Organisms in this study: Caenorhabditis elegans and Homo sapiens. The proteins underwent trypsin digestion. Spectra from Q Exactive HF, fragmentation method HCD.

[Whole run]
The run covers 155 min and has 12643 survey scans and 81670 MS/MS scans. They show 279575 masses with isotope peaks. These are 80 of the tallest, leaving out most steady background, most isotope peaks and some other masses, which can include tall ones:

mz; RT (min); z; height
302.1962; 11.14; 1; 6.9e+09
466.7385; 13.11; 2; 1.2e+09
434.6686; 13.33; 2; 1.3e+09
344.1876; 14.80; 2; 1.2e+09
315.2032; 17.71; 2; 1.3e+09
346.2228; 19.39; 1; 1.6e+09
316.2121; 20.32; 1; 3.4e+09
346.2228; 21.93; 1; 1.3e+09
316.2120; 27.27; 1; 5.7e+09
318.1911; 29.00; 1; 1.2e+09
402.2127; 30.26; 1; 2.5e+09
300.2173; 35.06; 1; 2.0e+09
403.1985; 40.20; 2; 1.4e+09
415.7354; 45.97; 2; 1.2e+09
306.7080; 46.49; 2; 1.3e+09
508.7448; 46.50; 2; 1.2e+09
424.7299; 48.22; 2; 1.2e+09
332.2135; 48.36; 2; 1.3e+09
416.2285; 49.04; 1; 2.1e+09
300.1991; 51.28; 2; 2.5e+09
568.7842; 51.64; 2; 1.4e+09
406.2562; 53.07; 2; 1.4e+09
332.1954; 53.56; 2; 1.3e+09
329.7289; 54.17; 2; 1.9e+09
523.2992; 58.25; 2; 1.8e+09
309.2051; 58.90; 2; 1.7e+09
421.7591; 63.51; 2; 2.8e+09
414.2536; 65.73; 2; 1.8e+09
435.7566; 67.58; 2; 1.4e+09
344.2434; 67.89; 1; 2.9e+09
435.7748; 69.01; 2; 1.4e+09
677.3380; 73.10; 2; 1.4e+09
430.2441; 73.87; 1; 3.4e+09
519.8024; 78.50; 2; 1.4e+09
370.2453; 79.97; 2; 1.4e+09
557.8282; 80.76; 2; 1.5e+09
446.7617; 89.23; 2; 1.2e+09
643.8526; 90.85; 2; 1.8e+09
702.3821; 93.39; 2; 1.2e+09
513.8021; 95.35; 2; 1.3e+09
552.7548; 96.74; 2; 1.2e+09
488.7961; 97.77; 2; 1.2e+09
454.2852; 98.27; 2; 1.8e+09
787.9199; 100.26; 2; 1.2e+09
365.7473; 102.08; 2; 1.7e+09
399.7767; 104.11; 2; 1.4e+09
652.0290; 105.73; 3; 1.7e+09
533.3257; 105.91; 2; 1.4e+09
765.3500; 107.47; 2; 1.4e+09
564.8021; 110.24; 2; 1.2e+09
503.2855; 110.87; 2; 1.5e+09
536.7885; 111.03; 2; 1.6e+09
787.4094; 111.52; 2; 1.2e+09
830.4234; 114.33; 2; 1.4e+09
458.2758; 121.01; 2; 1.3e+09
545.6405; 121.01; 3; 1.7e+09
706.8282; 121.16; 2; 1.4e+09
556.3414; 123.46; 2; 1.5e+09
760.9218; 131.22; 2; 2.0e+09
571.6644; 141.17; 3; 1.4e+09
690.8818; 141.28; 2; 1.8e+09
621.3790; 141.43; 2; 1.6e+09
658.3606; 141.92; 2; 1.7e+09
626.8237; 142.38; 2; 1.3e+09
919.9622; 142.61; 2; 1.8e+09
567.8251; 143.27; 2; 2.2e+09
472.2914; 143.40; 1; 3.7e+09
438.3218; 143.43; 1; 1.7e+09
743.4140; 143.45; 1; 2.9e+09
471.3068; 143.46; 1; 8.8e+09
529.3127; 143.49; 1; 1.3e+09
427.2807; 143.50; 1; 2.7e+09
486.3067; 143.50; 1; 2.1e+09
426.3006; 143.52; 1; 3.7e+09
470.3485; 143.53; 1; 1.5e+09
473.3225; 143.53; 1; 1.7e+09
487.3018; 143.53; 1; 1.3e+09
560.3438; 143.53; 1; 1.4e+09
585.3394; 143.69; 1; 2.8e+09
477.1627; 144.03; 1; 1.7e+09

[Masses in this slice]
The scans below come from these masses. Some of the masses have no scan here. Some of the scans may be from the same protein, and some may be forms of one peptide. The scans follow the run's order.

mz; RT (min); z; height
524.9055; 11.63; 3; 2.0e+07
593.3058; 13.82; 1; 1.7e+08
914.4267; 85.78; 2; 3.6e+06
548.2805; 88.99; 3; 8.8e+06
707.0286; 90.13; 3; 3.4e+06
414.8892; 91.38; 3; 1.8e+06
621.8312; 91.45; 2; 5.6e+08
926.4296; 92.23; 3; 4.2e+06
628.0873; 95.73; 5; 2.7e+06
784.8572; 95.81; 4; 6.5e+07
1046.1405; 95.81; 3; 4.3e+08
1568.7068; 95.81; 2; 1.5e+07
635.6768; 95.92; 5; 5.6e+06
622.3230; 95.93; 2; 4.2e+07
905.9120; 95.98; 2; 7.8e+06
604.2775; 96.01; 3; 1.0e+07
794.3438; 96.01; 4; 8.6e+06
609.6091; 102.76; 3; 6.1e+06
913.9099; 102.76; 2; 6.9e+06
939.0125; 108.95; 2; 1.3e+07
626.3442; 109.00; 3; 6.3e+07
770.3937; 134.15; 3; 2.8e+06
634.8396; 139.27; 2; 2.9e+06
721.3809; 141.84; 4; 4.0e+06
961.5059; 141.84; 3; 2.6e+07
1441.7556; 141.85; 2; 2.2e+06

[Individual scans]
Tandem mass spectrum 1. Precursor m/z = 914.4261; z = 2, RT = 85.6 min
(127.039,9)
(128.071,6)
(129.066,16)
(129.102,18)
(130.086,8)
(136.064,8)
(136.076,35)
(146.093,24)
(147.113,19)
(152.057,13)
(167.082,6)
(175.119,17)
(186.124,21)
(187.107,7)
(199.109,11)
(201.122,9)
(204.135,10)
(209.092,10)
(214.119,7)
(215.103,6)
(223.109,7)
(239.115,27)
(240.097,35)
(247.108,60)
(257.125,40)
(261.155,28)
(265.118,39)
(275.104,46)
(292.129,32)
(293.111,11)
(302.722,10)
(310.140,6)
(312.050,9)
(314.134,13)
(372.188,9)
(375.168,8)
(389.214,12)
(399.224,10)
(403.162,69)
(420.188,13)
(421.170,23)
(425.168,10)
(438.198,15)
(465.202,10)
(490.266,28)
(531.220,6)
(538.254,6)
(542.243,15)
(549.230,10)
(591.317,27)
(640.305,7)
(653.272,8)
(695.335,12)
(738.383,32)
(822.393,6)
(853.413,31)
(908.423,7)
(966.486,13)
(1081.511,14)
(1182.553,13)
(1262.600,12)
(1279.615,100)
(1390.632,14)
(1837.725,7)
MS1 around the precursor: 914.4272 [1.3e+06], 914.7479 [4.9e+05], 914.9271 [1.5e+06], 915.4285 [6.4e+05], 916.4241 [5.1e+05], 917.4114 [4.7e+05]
Putative peptide: EYQQPTDIDFTTQGGK - 99%
From: Small ribosomal subunit protein uS2 (rps-0, P46769)
Marked peaks:
* 147.11 = y1 +K
* 204.14 = y2 +G
* 261.16 = y3 +G
* 389.21 = y4 +Q
* 490.27 = y5 +T
* 591.32 = y6 +T
* 738.38 = y7 +F
* 853.41 = y8 +D
* 966.49 = y9 +I
* 1081.51 = y10 +D
* 1182.55 = y11 +T
* 1279.62 = y12 +P
* 640.31 = y12++
* 293.11 = b2 +EY
* 421.17 = b3 +Q
* 549.23 = b4 +Q
* 129.10 = y1-H2O
* 130.09 = y1-NH3
* 186.12 = y2-H2O
* 187.11 = y2-NH3
* 372.19 = y4-NH3
* 1262.60 = y12-NH3
* 1390.63 = y13-NH3
* 695.34 = y13-H2O++
* 275.10 = b2-H2O
* 403.16 = b3-H2O
* 531.22 = b4-H2O
* 265.12 = a2
* 199.11 = internal PT
* 257.13 = internal QQ
* 292.13 = internal YQ
* 314.13 = internal PTD
* 420.19 = internal YQQ
* 542.24 = internal PTDID
* 136.08 = immonium Y

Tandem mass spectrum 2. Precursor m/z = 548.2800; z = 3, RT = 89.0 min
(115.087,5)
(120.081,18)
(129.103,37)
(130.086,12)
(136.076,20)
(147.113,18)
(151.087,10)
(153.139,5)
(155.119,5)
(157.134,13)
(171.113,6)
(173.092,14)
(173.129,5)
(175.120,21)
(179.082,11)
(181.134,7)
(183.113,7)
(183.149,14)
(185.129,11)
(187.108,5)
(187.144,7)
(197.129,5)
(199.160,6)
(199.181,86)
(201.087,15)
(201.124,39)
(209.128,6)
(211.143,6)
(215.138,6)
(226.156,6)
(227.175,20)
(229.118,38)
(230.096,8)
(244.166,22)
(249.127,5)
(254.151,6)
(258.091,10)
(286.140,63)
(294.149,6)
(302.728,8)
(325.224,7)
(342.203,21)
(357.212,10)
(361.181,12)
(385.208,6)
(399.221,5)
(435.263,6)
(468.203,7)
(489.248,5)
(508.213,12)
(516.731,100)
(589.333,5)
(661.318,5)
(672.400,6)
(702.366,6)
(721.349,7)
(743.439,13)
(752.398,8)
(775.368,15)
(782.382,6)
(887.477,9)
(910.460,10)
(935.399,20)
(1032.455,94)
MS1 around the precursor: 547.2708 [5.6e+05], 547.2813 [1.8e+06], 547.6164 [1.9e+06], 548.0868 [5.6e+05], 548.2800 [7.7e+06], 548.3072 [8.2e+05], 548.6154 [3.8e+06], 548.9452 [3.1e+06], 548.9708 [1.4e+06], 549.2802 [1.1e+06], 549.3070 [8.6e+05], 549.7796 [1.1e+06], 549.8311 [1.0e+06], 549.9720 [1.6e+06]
Putative peptide: LIDIGVPC[Carbamidomethyl]NNK[Carboxymethyl]GER - 75%
From: Small ribosomal subunit protein uS2 (rps-0, P46769), if the peptide is right
Marked peaks:
* 175.12 = y1 +R
* 361.18 = y3 +GE
* 661.32 = y5 +NK[Carboxymethyl]
* 775.37 = y6 +N
* 935.40 = y7 +C[Carbamidomethyl]
* 468.20 = y7++
* 1032.46 = y8 +P
* 516.73 = y8++
* 227.18 = b2 +LI
* 342.20 = b3 +D
* 508.21 = y8-NH3++
* 199.18 = a2
* 171.11 = internal IG
* 197.13 = internal VP
* 201.12 = internal ID-CO
* 229.12 = internal ID
* 230.10 = internal PC[Carbamidomethyl]-CO
* 254.15 = internal GVP
* 258.09 = internal PC[Carbamidomethyl]
* 286.14 = internal DIG
* 385.21 = internal DIGV
* 399.22 = internal IDIG

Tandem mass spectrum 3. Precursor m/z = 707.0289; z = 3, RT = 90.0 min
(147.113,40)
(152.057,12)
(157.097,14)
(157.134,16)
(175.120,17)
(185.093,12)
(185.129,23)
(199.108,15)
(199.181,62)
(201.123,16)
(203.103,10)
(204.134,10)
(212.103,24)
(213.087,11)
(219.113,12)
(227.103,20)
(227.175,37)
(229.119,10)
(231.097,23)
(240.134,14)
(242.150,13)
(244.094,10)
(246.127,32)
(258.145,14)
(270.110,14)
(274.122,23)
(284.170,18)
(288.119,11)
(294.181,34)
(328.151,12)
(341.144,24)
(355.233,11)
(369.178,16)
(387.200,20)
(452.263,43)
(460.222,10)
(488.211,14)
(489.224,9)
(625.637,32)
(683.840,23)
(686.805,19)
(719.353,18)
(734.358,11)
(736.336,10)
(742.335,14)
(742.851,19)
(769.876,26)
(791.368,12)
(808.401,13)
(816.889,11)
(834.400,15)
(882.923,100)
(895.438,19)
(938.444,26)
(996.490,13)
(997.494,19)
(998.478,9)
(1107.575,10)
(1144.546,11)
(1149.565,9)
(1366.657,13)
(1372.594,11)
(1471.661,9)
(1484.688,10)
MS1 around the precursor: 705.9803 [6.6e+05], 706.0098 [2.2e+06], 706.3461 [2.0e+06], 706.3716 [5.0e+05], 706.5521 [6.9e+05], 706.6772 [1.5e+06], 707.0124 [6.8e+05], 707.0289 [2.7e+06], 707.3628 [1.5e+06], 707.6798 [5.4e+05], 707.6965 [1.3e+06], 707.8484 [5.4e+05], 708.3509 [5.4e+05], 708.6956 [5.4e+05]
Putative peptide: LLQPETASGDVNRSEEVFK - 99%
From: Uncharacterized protein B0495.5 (B0495.5, Q09214)
Marked peaks:
* 147.11 = y1 +K
* 294.18 = y2 +F
* 1107.58 = y9
* 1366.66 = y12 +SGD
* 683.84 = y12++
* 719.35 = y13++ +A
* 769.88 = y14++ +T
* 834.40 = y15++ +E
* 882.92 = y16++ +P
* 227.18 = b2 +LL
* 355.23 = b3 +Q
* 938.44 = y17-NH3++
* 199.18 = a2
* 328.15 = internal PET
Probably co-isolated: VGTEVFPNEFTSGNGQPAHK (3+), giving b2 157.10, b3 258.15, y2 284.17, y4 452.26, y8 808.40, y9 895.44, y10 996.49

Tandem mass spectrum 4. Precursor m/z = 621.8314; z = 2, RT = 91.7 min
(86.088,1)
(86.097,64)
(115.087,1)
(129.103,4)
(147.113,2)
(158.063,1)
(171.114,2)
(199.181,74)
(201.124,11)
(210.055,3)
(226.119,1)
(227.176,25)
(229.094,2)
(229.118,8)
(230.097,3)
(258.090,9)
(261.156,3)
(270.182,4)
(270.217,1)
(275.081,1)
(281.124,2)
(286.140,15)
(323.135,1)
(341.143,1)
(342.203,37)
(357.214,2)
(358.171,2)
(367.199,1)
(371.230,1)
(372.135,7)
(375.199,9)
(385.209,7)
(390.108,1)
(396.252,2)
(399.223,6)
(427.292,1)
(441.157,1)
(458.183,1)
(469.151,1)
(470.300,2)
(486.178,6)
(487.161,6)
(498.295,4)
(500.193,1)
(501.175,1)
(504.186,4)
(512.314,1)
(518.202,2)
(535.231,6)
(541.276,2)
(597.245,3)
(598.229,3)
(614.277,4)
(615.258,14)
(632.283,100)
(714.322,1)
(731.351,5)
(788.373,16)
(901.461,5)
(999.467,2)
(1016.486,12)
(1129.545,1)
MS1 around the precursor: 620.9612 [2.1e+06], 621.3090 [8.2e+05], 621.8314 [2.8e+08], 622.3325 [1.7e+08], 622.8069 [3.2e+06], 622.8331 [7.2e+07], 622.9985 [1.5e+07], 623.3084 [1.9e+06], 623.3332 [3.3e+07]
Putative peptide: LIDIGVPC[Carbamidomethyl]NNK - 99%
From: Small ribosomal subunit protein uS2 (rps-0, P46769)
Marked peaks:
* 147.11 = y1 +K
* 261.16 = y2 +N
* 375.20 = y3 +N
* 535.23 = y4 +C[Carbamidomethyl]
* 632.28 = y5 +P
* 731.35 = y6 +V
* 788.37 = y7 +G
* 901.46 = y8 +I
* 1016.49 = y9 +D
* 227.18 = b2 +LI
* 342.20 = b3 +D
* 512.31 = b5 +IG
* 129.10 = y1-H2O
* 358.17 = y3-NH3
* 518.20 = y4-NH3
* 615.26 = y5-NH3
* 714.32 = y6-NH3
* 999.47 = y9-NH3
* 199.18 = a2
* 171.11 = internal IG
* 201.12 = internal ID-CO
* 229.09 = internal NN
* 229.12 = internal ID
* 230.10 = internal PC[Carbamidomethyl]-CO
* 258.09 = internal PC[Carbamidomethyl]
* 270.18 = internal IGV
* 275.08 = internal C[Carbamidomethyl]N
* 286.14 = internal DIG
* 372.14 = internal PC[Carbamidomethyl]N
* 385.21 = internal DIGV
* 399.22 = internal IDIG
* 486.18 = internal PC[Carbamidomethyl]NN
* 86.10 = immonium L/I

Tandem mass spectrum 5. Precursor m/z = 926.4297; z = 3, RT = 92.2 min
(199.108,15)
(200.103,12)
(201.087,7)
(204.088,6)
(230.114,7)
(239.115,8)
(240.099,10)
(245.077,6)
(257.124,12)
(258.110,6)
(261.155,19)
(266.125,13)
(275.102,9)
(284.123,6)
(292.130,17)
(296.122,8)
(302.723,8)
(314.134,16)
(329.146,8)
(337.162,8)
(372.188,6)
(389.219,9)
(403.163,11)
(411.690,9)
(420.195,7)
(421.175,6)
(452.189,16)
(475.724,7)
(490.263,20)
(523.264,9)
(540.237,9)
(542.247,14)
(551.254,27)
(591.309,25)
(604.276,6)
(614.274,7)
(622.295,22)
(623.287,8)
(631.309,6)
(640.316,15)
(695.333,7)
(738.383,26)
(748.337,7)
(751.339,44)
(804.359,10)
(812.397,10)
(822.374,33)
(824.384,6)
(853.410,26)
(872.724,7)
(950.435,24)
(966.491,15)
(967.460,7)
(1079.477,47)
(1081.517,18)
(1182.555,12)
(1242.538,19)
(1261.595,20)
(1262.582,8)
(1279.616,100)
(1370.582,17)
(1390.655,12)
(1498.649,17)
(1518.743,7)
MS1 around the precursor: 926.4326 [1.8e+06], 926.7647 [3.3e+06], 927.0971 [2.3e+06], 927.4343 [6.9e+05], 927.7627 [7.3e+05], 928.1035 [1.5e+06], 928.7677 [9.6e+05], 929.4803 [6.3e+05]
Relative to scan 1, the neutral mass is about 949.43 Da heavier. Shared peaks include scan 1's y6, y7, y8, y9, y10, y11, y12 and y12++. Shifted by that mass: that scan's b2 to 1242.54 (b12 here), b3 to 1370.58 (b13 here), b4 to 1498.65 (b14 here).
Putative peptide: GAHADVAEAQEYQQPTDIDFTTQGGK - 99%
From: Small ribosomal subunit protein uS2 (rps-0, P46769)
Marked peaks:
* 261.16 = y3 +GGK
* 389.22 = y4 +Q
* 490.26 = y5 +T
* 591.31 = y6 +T
* 738.38 = y7 +F
* 853.41 = y8 +D
* 966.49 = y9 +I
* 1081.52 = y10 +D
* 1182.56 = y11 +T
* 1279.62 = y12 +P
* 640.32 = y12++
* 266.13 = b3 +GAH
* 337.16 = b4 +A
* 452.19 = b5 +D
* 551.25 = b6 +V
* 622.30 = b7 +A
* 751.34 = b8 +E
* 822.37 = b9 +A
* 411.69 = b9++
* 950.44 = b10 +Q
* 475.72 = b10++
* 1079.48 = b11 +E
* 540.24 = b11++
* 1242.54 = b12 +Y
* 1370.58 = b13 +Q
* 1498.65 = b14 +Q
* 372.19 = y4-NH3
* 1261.60 = y12-H2O
* 1262.58 = y12-NH3
* 631.31 = y12-H2O++
* 1390.66 = y13-NH3
* 695.33 = y13-H2O++
* 804.36 = b9-H2O
* 523.26 = a6
* 199.11 = internal PT
* 200.10 = internal AQ
* 201.09 = internal AE
* 230.11 = internal TQ
* 240.10 = internal QE-H2O
* 257.12 = internal QQ
* 258.11 = internal QE
* 292.13 = internal YQ
* 296.12 = internal PTD-H2O
* 314.13 = internal PTD
* 329.15 = internal EAQ
* 403.16 = internal QEY-H2O
* 421.18 = internal QEY
* 542.25 = internal PTDID

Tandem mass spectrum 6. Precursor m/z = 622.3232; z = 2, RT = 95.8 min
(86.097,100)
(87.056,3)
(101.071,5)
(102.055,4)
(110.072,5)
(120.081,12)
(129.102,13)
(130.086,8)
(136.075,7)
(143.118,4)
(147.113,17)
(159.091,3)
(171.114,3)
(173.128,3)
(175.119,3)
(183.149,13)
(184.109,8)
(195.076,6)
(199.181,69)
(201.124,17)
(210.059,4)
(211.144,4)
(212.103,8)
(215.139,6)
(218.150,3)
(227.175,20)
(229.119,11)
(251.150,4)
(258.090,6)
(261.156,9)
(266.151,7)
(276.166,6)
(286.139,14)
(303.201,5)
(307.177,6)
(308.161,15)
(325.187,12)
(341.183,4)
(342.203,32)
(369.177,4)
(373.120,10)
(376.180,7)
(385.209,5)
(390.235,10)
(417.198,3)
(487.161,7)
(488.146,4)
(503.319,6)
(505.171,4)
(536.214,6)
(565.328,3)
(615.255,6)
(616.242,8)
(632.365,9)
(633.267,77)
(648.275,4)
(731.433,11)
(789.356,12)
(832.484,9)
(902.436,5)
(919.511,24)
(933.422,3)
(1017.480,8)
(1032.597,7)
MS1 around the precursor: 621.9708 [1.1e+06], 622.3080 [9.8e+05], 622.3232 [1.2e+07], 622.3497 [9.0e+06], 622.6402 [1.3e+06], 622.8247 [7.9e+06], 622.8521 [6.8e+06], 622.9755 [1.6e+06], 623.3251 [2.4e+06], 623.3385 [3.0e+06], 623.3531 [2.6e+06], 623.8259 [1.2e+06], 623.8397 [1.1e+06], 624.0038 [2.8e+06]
Relative to scan 4, the neutral mass is about 0.98 Da heavier. The peaks in common include that scan's b2, b3, y1 and y2. Moved by the same mass: scan 4's y3 to 376.18, y4 to 536.21, y5 to 633.27, y7 to 789.36, y8 to 902.44.
Putative peptide: LIDIGVPC[Carbamidomethyl]N[Deamidated]NK - 85%; or LIDIGVPC[Carbamidomethyl]NN[Deamidated]K - 15%
Same sequence; the site is what is uncertain.
From: Small ribosomal subunit protein uS2 (rps-0, P46769)
Marked peaks under the best match:
* 147.11 = y1 +K
* 261.16 = y2 +N
* 376.18 = y3 +N[Deamidated]
* 536.21 = y4 +C[Carbamidomethyl]
* 633.27 = y5 +P
* 789.36 = y7 +GV
* 902.44 = y8 +I
* 227.18 = b2 +LI
* 342.20 = b3 +D
* 129.10 = y1-H2O
* 130.09 = y1-NH3
* 616.24 = y5-NH3
* 199.18 = a2
* 143.12 = internal IG-CO
* 171.11 = internal IG
* 201.12 = internal ID-CO
* 229.12 = internal ID
* 258.09 = internal PC[Carbamidomethyl]
* 286.14 = internal DIG
* 373.12 = internal PC[Carbamidomethyl]N[Deamidated]
* 385.21 = internal DIGV
* 487.16 = internal PC[Carbamidomethyl]N[Deamidated]N
* 86.10 = immonium L/I
* 87.06 = immonium N

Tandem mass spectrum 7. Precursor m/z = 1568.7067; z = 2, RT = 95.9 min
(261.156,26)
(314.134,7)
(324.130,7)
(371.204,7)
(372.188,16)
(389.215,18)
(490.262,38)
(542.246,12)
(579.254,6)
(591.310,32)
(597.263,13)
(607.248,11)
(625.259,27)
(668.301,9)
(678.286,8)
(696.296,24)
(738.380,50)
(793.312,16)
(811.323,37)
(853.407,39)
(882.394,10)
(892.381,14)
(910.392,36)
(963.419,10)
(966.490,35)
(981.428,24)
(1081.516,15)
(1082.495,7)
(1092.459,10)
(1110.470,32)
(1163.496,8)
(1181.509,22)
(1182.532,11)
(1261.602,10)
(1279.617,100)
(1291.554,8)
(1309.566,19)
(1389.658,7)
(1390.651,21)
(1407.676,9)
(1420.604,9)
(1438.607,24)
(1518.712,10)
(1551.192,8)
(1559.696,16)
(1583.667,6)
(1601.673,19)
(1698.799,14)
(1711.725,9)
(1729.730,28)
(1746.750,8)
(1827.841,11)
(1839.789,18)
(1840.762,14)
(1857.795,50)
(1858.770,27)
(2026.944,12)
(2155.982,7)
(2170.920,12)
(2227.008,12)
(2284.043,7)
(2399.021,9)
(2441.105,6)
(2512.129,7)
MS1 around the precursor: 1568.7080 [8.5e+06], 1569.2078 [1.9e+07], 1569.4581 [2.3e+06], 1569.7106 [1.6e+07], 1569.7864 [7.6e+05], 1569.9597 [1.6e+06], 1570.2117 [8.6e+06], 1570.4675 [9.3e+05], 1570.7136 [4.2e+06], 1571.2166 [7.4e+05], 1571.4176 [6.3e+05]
Against scan 5, the neutral mass is about 359.13 Da heavier. Shared peaks include scan 5's y4, y5, y6, y7, y8, y9, y10 and y12. Moved by the same mass: that scan's b3 to 625.26 (b6 here), b4 to 696.30 (b7 here), b5 to 811.32 (b8 here), b6 to 910.39 (b9 here), b7 to 981.43 (b10 here).
Putative peptide: EETGAHADVAEAQEYQQPTDIDFTTQGGK - 99%
From: Small ribosomal subunit protein uS2 (rps-0, P46769)
Marked peaks:
* 261.16 = y3 +GGK
* 389.22 = y4 +Q
* 490.26 = y5 +T
* 591.31 = y6 +T
* 738.38 = y7 +F
* 853.41 = y8 +D
* 966.49 = y9 +I
* 1081.52 = y10 +D
* 1279.62 = y12 +PT
* 1407.68 = y13 +Q
* 1698.80 = y15 +YQ
* 1827.84 = y16 +E
* 2026.94 = y18 +AQ
* 2155.98 = y19 +E
* 2227.01 = y20 +A
* 2441.11 = y22 +DV
* 2512.13 = y23 +A
* 625.26 = b6
* 696.30 = b7 +A
* 811.32 = b8 +D
* 910.39 = b9 +V
* 981.43 = b10 +A
* 1110.47 = b11 +E
* 1181.51 = b12 +A
* 1309.57 = b13 +Q
* 1438.61 = b14 +E
* 1601.67 = b15 +Y
* 1729.73 = b16 +Q
* 1857.80 = b17 +Q
* 2170.92 = b20 +PTD
* 2399.02 = b22 +ID
* 371.20 = y4-H2O
* 372.19 = y4-NH3
* 1261.60 = y12-H2O
* 1389.66 = y13-H2O
* 1390.65 = y13-NH3
* 1518.71 = y14-NH3
* 607.25 = b6-H2O
* 678.29 = b7-H2O
* 793.31 = b8-H2O
* 892.38 = b9-H2O
* 963.42 = b10-H2O
* 1092.46 = b11-H2O
* 1163.50 = b12-H2O
* 1291.55 = b13-H2O
* 1420.60 = b14-H2O
* 1583.67 = b15-H2O
* 1711.73 = b16-H2O
* 1839.79 = b17-H2O
* 1840.76 = b17-NH3
* 597.26 = a6
* 668.30 = a7
* 882.39 = a9
* 1559.70 = precursor-H2O++
* 314.13 = internal PTD
* 324.13 = internal HAD
* 542.25 = internal PTDID

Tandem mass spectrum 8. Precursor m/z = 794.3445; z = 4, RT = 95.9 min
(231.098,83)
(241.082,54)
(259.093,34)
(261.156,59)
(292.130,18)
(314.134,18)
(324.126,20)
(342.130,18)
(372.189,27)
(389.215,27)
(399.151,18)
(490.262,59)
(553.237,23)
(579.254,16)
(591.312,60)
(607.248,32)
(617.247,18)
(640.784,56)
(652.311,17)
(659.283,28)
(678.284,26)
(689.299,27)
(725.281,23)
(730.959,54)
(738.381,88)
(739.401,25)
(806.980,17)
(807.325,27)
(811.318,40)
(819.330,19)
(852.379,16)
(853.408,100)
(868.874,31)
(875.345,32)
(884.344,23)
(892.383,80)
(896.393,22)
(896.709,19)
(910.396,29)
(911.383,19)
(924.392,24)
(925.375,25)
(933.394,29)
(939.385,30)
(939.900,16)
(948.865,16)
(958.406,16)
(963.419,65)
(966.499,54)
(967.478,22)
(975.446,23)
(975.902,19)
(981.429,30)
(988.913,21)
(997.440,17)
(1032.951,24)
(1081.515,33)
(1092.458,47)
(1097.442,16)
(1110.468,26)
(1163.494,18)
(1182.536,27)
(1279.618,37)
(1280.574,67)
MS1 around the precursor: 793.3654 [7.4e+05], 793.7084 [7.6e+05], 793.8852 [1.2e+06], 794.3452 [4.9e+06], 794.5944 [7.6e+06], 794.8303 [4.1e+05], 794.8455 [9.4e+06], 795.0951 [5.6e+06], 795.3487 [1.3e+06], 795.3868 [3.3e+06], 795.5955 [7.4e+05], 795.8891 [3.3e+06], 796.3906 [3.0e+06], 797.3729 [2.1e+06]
Against scan 7, the neutral mass is about 37.95 Da heavier. Shared peaks include that scan's y4, y5, y6, y7, y8, y9, y10 and y12.
Putative peptide: EETGAHADVAEAQEYQQPTDIDFTTQGGK and a calcium ion in place of two protons (+37.947 Da), position not fixed by the fragments - 90%
From: Small ribosomal subunit protein uS2 (rps-0, P46769)
Marked peaks:
* 261.16 = y3 +GGK
* 389.22 = y4 +Q
* 490.26 = y5 +T
* 591.31 = y6 +T
* 738.38 = y7 +F
* 853.41 = y8 +D
* 966.50 = y9 +I
* 1081.52 = y10 +D
* 1279.62 = y12 +PT
* 933.39 = y16++
* 997.44 = y17++ +Q
* 1032.95 = y18++ +A
* 1182.54 = y21++ +VAE
* 896.39 = y24+++ +HAD
* 259.09 = b2 +EE
* 811.32 = b8
* 910.40 = b9 +V
* 981.43 = b10 +A
* 1110.47 = b11 +E
* 884.34 = b16++
* 372.19 = y4-NH3
* 924.39 = y16-H2O++
* 988.91 = y17-NH3++
* 241.08 = b2-H2O
* 342.13 = b3-H2O
* 399.15 = b4-H2O
* 607.25 = b6-H2O
* 678.28 = b7-H2O
* 892.38 = b9-H2O
* 963.42 = b10-H2O
* 1092.46 = b11-H2O
* 1163.49 = b12-H2O
* 875.35 = b16-H2O++
* 231.10 = a2
* 292.13 = internal YQ
* 314.13 = internal PTD

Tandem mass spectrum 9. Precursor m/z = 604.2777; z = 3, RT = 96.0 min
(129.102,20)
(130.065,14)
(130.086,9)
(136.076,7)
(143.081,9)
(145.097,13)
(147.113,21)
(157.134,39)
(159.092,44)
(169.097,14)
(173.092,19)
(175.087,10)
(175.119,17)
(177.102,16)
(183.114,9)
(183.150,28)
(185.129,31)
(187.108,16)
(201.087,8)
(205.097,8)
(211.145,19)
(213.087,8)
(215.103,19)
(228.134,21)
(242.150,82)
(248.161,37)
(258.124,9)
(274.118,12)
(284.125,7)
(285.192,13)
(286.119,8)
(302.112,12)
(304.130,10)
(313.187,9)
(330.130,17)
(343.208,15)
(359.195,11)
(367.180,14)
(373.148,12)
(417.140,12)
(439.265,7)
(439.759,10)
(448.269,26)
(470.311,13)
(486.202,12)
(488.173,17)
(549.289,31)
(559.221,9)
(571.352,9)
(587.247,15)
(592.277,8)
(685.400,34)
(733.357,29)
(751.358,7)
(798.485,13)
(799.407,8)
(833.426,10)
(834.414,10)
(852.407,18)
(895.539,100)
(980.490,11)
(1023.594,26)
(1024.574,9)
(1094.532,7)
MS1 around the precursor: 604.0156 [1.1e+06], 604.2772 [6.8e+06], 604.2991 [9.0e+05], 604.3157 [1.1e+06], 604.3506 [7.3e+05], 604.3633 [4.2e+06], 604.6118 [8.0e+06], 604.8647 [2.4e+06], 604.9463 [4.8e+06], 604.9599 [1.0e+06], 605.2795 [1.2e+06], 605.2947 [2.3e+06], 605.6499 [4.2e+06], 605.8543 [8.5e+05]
Putative peptide: VDDWAAETATW[Oxidation]TAETK - 90%
From: Small ribosomal subunit protein uS2 (rps-0, P46769)
Marked peaks:
* 147.11 = y1 +K
* 248.16 = y2 +T
* 549.29 = y5 +TAE
* 751.36 = y6 +W[Oxidation]
* 852.41 = y7 +T
* 215.10 = b2 +VD
* 330.13 = b3 +D
* 587.25 = b5 +WA
* 129.10 = y1-H2O
* 130.09 = y1-NH3
* 359.20 = y3-H2O
* 733.36 = y6-H2O
* 367.18 = y6-H2O++
* 187.11 = a2
* 373.15 = internal DWA
* 417.14 = internal DDW
* 159.09 = immonium W

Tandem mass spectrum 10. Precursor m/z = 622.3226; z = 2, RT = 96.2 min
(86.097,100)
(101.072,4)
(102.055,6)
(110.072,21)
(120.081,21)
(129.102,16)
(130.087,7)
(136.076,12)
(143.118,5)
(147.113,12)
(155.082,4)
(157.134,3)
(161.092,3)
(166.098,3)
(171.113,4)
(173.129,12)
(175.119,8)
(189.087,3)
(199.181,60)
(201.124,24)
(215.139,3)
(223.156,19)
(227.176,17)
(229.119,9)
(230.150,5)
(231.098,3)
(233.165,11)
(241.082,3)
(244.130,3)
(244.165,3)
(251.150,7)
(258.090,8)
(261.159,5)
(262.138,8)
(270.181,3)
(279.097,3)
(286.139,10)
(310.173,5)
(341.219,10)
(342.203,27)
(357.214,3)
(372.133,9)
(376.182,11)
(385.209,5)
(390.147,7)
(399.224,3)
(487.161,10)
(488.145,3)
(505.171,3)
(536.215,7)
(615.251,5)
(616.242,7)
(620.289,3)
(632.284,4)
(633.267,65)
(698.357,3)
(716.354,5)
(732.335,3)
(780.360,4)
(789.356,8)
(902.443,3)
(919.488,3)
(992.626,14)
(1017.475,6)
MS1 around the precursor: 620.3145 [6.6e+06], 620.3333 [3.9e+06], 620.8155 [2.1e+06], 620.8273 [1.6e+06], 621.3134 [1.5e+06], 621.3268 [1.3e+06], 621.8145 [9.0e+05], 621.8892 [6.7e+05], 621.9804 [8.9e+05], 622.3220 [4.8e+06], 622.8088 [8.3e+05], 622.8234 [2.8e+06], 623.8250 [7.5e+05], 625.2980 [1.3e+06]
The same precursor as scan 6 and at about the same time. A modification may sit on another residue here, which would move the fragments between the two sites. The peaks in common include that scan's b2, b3, y1, y3, y4, y5, y7 and y8.
Putative peptide: LIDIGVPC[Carbamidomethyl]NN[Deamidated]K - 50%; or LIDIGVPC[Carbamidomethyl]N[Deamidated]NK - 50%
Same sequence; the site is what is uncertain.
From: Small ribosomal subunit protein uS2 (rps-0, P46769)
Marked peaks under the best match:
* 147.11 = y1 +K
* 262.14 = y2 +N[Deamidated]
* 376.18 = y3 +N
* 536.22 = y4 +C[Carbamidomethyl]
* 633.27 = y5 +P
* 732.34 = y6 +V
* 789.36 = y7 +G
* 902.44 = y8 +I
* 1017.48 = y9 +D
* 227.18 = b2 +LI
* 342.20 = b3 +D
* 129.10 = y1-H2O
* 130.09 = y1-NH3
* 244.13 = y2-H2O
* 616.24 = y5-NH3
* 199.18 = a2
* 143.12 = internal IG-CO
* 171.11 = internal IG
* 201.12 = internal ID-CO
* 229.12 = internal ID
* 258.09 = internal PC[Carbamidomethyl]
* 270.18 = internal IGV
* 286.14 = internal DIG
* 372.13 = internal PC[Carbamidomethyl]N
* 385.21 = internal DIGV
* 399.22 = internal IDIG
* 487.16 = internal PC[Carbamidomethyl]NN[Deamidated]
* 86.10 = immonium L/I

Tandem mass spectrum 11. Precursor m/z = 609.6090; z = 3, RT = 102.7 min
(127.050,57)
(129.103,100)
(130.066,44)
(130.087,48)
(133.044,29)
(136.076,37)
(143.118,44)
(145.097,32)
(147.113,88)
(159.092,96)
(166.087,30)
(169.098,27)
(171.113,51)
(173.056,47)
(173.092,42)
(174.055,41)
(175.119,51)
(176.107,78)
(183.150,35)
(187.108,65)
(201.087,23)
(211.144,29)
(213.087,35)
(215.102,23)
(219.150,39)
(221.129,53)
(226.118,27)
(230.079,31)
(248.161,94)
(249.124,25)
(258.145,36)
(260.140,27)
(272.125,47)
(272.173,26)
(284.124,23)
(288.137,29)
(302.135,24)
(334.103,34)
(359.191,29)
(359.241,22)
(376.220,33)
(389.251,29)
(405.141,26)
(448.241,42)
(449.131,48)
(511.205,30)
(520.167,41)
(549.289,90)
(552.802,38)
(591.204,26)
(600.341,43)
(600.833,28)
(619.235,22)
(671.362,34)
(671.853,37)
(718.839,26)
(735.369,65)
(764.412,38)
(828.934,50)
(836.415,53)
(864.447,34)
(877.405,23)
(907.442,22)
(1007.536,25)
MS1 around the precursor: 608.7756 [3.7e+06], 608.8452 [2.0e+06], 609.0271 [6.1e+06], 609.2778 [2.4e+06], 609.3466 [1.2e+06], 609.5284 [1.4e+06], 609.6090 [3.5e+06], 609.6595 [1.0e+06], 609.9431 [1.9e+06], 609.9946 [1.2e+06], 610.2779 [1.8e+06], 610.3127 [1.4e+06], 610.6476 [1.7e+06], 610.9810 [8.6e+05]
Against scan 9, this peptide measures about 15.99 Da heavier. The peaks in common include scan 9's b2, y1, y2 and y5.
Putative peptide: VDDW[Dioxidation]AAETATWTAETK - 85%
From: Small ribosomal subunit protein uS2 (rps-0, P46769)
Marked peaks:
* 147.11 = y1 +K
* 248.16 = y2 +T
* 448.24 = y4 +AE
* 549.29 = y5 +T
* 735.37 = y6 +W
* 836.42 = y7 +T
* 215.10 = b2 +VD
* 619.24 = b5 +DW[Dioxidation]A
* 129.10 = y1-H2O
* 130.09 = y1-NH3
* 359.19 = y3-H2O
* 187.11 = a2
* 302.14 = a3
* 272.13 = internal AAE
* 405.14 = internal DW[Dioxidation]A
* 449.13 = internal DDW[Dioxidation]
* 520.17 = internal DDW[Dioxidation]A
* 159.09 = immonium W

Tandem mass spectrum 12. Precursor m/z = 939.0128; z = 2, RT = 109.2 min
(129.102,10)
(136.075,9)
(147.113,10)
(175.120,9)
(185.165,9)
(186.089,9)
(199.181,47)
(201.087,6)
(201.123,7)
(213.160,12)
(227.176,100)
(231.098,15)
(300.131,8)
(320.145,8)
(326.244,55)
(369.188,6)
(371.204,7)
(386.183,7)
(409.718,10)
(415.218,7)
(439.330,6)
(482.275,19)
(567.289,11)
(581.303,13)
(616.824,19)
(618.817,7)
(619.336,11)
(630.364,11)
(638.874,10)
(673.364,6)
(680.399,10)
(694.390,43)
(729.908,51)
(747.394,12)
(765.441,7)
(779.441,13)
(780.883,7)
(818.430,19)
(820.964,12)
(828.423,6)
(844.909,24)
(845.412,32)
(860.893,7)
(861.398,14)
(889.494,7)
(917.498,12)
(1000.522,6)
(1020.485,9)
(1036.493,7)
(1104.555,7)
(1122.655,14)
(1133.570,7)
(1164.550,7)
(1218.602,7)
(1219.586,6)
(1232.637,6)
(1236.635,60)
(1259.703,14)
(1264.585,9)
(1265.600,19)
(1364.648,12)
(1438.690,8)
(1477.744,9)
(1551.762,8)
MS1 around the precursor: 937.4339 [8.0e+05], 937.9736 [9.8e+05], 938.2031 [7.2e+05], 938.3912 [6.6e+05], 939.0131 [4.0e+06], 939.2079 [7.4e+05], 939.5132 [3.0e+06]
Putative peptide: LLVISDPRIDHQAVTEA - 99%
From: Small ribosomal subunit protein uS2 (rps-0, P46769)
Marked peaks:
* 320.15 = y3 +TEA
* 1236.64 = y11
* 618.82 = y11++
* 1438.69 = y13 +SD
* 1551.76 = y14 +I
* 227.18 = b2 +LL
* 326.24 = b3 +V
* 439.33 = b4 +I
* 1122.66 = b10
* 1259.70 = b11 +H
* 630.36 = b11++
* 694.39 = b12++ +Q
* 729.91 = b13++ +A
* 779.44 = b14++ +V
* 201.09 = y2-H2O
* 820.96 = b15-H2O++
* 199.18 = a2
* 185.17 = internal LV-CO
* 201.12 = internal IS
* 213.16 = internal LV
* 231.10 = internal TE
* 369.19 = internal DPR
* 415.22 = internal VISD
* 482.28 = internal DPRI
* 747.39 = internal PRIDHQ

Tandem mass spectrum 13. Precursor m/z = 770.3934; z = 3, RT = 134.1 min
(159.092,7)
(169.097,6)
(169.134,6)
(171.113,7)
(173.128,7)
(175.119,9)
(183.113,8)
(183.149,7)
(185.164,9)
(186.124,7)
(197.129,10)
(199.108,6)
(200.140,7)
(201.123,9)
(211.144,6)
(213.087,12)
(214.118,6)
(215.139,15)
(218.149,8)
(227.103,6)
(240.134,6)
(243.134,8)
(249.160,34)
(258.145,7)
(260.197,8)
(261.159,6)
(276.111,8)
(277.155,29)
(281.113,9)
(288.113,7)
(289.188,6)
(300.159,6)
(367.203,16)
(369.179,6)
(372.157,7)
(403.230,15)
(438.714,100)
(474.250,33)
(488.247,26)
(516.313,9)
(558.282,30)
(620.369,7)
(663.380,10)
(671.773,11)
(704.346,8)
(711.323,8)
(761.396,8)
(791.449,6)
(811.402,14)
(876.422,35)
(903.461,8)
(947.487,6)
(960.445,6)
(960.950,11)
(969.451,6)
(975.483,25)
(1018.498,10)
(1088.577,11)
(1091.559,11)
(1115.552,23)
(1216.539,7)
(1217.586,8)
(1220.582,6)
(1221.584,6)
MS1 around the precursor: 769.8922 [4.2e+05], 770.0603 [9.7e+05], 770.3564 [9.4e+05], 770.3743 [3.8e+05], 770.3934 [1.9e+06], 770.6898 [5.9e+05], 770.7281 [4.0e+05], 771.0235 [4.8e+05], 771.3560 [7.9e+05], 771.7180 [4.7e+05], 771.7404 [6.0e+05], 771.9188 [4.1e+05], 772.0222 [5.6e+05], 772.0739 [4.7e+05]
Putative peptide: QTGFVLEGKEIMPDLYFYR isolated at M+3 - 30%
From: Small ribosomal subunit protein uS2 (rps-0, P46769), if the peptide is right
Marked peaks:
* 175.12 = y1 +R
* 761.40 = y5
* 876.42 = y6 +D
* 438.71 = y6++
* 213.09 = b2-NH3

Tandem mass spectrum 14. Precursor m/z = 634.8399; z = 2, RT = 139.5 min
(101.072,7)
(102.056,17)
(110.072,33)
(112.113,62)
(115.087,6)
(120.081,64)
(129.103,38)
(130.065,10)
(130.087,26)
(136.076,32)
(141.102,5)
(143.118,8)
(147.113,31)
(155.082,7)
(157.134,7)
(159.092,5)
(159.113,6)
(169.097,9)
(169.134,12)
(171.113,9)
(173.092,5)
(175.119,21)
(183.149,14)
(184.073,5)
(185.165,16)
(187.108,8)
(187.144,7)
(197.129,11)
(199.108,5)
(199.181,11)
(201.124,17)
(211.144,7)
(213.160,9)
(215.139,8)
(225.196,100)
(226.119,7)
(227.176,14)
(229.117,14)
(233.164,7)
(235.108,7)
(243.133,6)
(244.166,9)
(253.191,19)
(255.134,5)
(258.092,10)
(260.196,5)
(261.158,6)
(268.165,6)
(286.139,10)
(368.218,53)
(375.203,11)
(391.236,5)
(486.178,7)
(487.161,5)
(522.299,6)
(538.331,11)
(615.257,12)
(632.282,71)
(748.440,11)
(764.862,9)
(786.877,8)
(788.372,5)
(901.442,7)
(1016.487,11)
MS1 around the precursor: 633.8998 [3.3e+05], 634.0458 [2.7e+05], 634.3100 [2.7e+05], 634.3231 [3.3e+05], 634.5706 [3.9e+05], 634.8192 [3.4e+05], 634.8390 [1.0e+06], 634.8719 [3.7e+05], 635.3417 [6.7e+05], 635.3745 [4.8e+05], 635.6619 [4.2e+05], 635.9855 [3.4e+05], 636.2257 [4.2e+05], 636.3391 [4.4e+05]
Compared with scan 4, this peptide measures about 26.02 Da heavier. The peaks in common include that scan's y1, y2, y3, y5, y7 and y9. Moved by the same mass: scan 4's b2 to 253.19, b3 to 368.22, b5 to 538.33.
Putative peptide: [Delta:H(2)C(2)]-LIDIGVPC[Carbamidomethyl]NNK - 90%
From: Small ribosomal subunit protein uS2 (rps-0, P46769)
Marked peaks:
* 147.11 = y1 +K
* 261.16 = y2 +N
* 375.20 = y3 +N
* 632.28 = y5 +PC[Carbamidomethyl]
* 788.37 = y7 +GV
* 1016.49 = y9 +DI
* 253.19 = b2 +[Delta:H(2)C(2)]-LI
* 368.22 = b3 +D
* 538.33 = b5 +IG
* 129.10 = y1-H2O
* 130.09 = y1-NH3
* 615.26 = y5-NH3
* 112.11 = a1
* 225.20 = a2
* 143.12 = internal IG-CO
* 169.13 = internal VP-CO
* 171.11 = internal IG
* 197.13 = internal VP
* 201.12 = internal ID-CO
* 229.12 = internal ID
* 258.09 = internal PC[Carbamidomethyl]
* 286.14 = internal DIG
* 486.18 = internal PC[Carbamidomethyl]NN

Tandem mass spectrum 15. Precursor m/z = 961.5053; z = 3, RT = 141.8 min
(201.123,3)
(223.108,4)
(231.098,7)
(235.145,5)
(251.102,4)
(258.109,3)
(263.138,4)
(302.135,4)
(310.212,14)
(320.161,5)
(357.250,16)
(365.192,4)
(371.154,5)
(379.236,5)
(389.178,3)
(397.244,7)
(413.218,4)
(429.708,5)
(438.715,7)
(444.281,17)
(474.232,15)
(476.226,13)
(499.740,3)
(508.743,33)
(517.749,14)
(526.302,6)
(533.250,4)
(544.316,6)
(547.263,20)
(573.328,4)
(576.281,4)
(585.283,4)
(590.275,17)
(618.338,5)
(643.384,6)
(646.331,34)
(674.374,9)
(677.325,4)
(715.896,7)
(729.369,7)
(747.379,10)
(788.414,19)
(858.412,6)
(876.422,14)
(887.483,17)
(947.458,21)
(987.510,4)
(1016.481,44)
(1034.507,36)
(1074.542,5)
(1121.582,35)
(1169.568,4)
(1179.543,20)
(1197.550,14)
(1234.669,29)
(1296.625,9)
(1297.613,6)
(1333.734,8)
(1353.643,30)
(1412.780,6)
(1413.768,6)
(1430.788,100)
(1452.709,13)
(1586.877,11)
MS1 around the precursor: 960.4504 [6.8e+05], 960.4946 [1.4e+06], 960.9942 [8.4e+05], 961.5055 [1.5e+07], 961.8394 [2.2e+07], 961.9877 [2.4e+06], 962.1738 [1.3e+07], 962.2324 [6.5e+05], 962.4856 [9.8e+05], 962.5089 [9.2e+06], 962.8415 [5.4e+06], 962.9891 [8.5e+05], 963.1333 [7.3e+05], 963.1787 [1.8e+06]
Putative peptide: ID[Dehydrated]HQAVTEASYVGVPVISFVNTESPLK - 85%
From: Small ribosomal subunit protein uS2 (rps-0, P46769)
Marked peaks:
* 357.25 = y3 +PLK
* 444.28 = y4 +S
* 573.33 = y5 +E
* 674.37 = y6 +T
* 788.41 = y7 +N
* 887.48 = y8 +V
* 1121.58 = y10 +SF
* 1234.67 = y11 +I
* 1333.73 = y12 +V
* 1430.79 = y13 +P
* 715.90 = y13++
* 1586.88 = y15 +GV
* 476.23 = b4
* 547.26 = b5 +A
* 646.33 = b6 +V
* 747.38 = b7 +T
* 876.42 = b8 +E
* 438.72 = b8++
* 947.46 = b9 +A
* 474.23 = b9++
* 517.75 = b10++ +S
* 1197.55 = b11 +Y
* 1296.63 = b12 +V
* 1353.64 = b13 +G
* 677.33 = b13++
* 1452.71 = b14 +V
* 1412.78 = y13-H2O
* 1413.77 = y13-NH3
* 729.37 = b7-H2O
* 858.41 = b8-H2O
* 429.71 = b8-H2O++
* 1016.48 = b10-H2O
* 508.74 = b10-H2O++
* 1179.54 = b11-H2O
* 590.28 = b11-H2O++
* 618.34 = a6
* 201.12 = internal VT
* 223.11 = internal SY-CO
* 231.10 = internal TE
* 235.15 = internal YV-CO
* 251.10 = internal SY
* 263.14 = internal YV
* 302.14 = internal TEA
* 310.21 = internal PVI
* 320.16 = internal YVG
* 397.24 = internal PVIS
* 544.32 = internal PVISF
* 643.38 = internal PVISFV

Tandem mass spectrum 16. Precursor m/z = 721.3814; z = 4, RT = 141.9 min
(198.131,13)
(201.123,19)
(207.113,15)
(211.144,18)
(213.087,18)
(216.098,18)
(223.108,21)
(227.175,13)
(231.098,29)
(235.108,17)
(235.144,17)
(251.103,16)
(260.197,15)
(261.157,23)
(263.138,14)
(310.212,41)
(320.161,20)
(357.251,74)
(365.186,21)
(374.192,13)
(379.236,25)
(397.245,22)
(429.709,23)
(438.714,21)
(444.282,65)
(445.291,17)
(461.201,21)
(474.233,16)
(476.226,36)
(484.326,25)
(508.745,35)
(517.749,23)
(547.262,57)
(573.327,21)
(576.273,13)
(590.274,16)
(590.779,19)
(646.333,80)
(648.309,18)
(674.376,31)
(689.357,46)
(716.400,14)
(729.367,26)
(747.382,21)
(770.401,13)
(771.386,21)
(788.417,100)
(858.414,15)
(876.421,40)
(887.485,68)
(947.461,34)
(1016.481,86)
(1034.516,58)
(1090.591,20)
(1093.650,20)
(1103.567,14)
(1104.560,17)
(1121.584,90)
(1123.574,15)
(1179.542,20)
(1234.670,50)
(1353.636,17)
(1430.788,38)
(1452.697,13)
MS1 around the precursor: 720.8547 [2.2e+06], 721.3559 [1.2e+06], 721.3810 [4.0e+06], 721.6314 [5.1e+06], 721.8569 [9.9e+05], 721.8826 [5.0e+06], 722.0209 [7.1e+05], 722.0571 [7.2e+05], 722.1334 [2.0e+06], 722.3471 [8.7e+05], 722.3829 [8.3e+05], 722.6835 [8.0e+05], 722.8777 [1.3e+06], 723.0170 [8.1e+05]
The same neutral mass as scan 15, at another charge and at about the same time. Shared peaks include scan 15's y4, y5, y6, y7, y8, y10, y11 and y13.
Putative peptide: ID[Dehydrated]HQAVTEASYVGVPVISFVNTESPLK - 85%
From: Small ribosomal subunit protein uS2 (rps-0, P46769)
Marked peaks:
* 260.20 = y2 +LK
* 357.25 = y3 +P
* 444.28 = y4 +S
* 573.33 = y5 +E
* 674.38 = y6 +T
* 788.42 = y7 +N
* 887.49 = y8 +V
* 1121.58 = y10 +SF
* 1234.67 = y11 +I
* 1430.79 = y13 +PV
* 476.23 = b4
* 547.26 = b5 +A
* 646.33 = b6 +V
* 747.38 = b7 +T
* 374.19 = b7++
* 876.42 = b8 +E
* 438.71 = b8++
* 947.46 = b9 +A
* 474.23 = b9++
* 517.75 = b10++ +S
* 1353.64 = b13 +YVG
* 770.40 = y7-H2O
* 771.39 = y7-NH3
* 1103.57 = y10-H2O
* 1104.56 = y10-NH3
* 729.37 = b7-H2O
* 365.19 = b7-H2O++
* 858.41 = b8-H2O
* 429.71 = b8-H2O++
* 1016.48 = b10-H2O
* 508.75 = b10-H2O++
* 1179.54 = b11-H2O
* 590.27 = b11-H2O++
* 201.12 = internal VT
* 207.11 = internal SF-CO
* 211.14 = internal PL
* 213.09 = internal TE-H2O
* 216.10 = internal NT
* 223.11 = internal SY-CO
* 231.10 = internal TE
* 235.11 = internal SF
* 235.14 = internal YV-CO
* 251.10 = internal SY
* 263.14 = internal YV
* 310.21 = internal PVI
* 320.16 = internal YVG
* 397.25 = internal PVIS
* 590.78 = b11-H2O++ isotope

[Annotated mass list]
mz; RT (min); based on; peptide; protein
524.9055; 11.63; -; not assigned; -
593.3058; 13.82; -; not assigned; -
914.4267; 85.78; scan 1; EYQQPTDIDFTTQGGK; rps-0
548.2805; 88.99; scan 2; LIDIGVPC[Carbamidomethyl]NNK[Carboxymethyl]GER (uncertain); rps-0, if the peptide is right
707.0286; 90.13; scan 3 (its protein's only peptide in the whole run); LLQPETASGDVNRSEEVFK; B0495.5 (rests on one peptide)
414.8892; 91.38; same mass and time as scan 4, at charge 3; LIDIGVPC[Carbamidomethyl]NNK; rps-0
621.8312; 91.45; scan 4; LIDIGVPC[Carbamidomethyl]NNK; rps-0
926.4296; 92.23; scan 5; GAHADVAEAQEYQQPTDIDFTTQGGK; rps-0
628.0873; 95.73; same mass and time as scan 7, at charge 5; EETGAHADVAEAQEYQQPTDIDFTTQGGK; rps-0
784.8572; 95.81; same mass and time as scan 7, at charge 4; EETGAHADVAEAQEYQQPTDIDFTTQGGK; rps-0
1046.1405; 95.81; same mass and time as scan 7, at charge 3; EETGAHADVAEAQEYQQPTDIDFTTQGGK; rps-0
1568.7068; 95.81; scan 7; EETGAHADVAEAQEYQQPTDIDFTTQGGK; rps-0
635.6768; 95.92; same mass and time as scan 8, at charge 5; EETGAHADVAEAQEYQQPTDIDFTTQGGK plus a calcium ion in place of two protons (+37.947 Da), site not determined; rps-0
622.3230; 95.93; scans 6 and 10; LIDIGVPC[Carbamidomethyl]N[Deamidated]NK (site uncertain); rps-0
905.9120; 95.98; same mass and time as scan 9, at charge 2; VDDWAAETATW[Oxidation]TAETK; rps-0
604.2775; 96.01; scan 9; VDDWAAETATW[Oxidation]TAETK; rps-0
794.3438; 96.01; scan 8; EETGAHADVAEAQEYQQPTDIDFTTQGGK with a calcium ion in place of two protons (+37.947 Da) (unlocalised); rps-0
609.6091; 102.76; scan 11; VDDW[Dioxidation]AAETATWTAETK; rps-0
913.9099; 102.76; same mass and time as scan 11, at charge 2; VDDW[Dioxidation]AAETATWTAETK; rps-0
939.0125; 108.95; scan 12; LLVISDPRIDHQAVTEA; rps-0
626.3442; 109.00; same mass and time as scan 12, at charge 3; LLVISDPRIDHQAVTEA; rps-0
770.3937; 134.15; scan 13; QTGFVLEGKEIMPDLYFYR isolated at M+3 (only a guess); rps-0, if the peptide is right
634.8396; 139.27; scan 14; [Delta:H(2)C(2)]-LIDIGVPC[Carbamidomethyl]NNK; rps-0
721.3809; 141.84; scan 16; ID[Dehydrated]HQAVTEASYVGVPVISFVNTESPLK; rps-0
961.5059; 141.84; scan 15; ID[Dehydrated]HQAVTEASYVGVPVISFVNTESPLK; rps-0
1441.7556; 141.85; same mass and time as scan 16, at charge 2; ID[Dehydrated]HQAVTEASYVGVPVISFVNTESPLK; rps-0

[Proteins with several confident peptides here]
- Scans 1, 4, 5, 6, 7, 8, 9, 10, 11, 12, 14, 15 and 16: 7 peptides of Small ribosomal subunit protein uS2 (rps-0, P46769). These scans cover residues 121-166 and 218-262 of its 276 residues. Scans 2 and 13 may belong here too.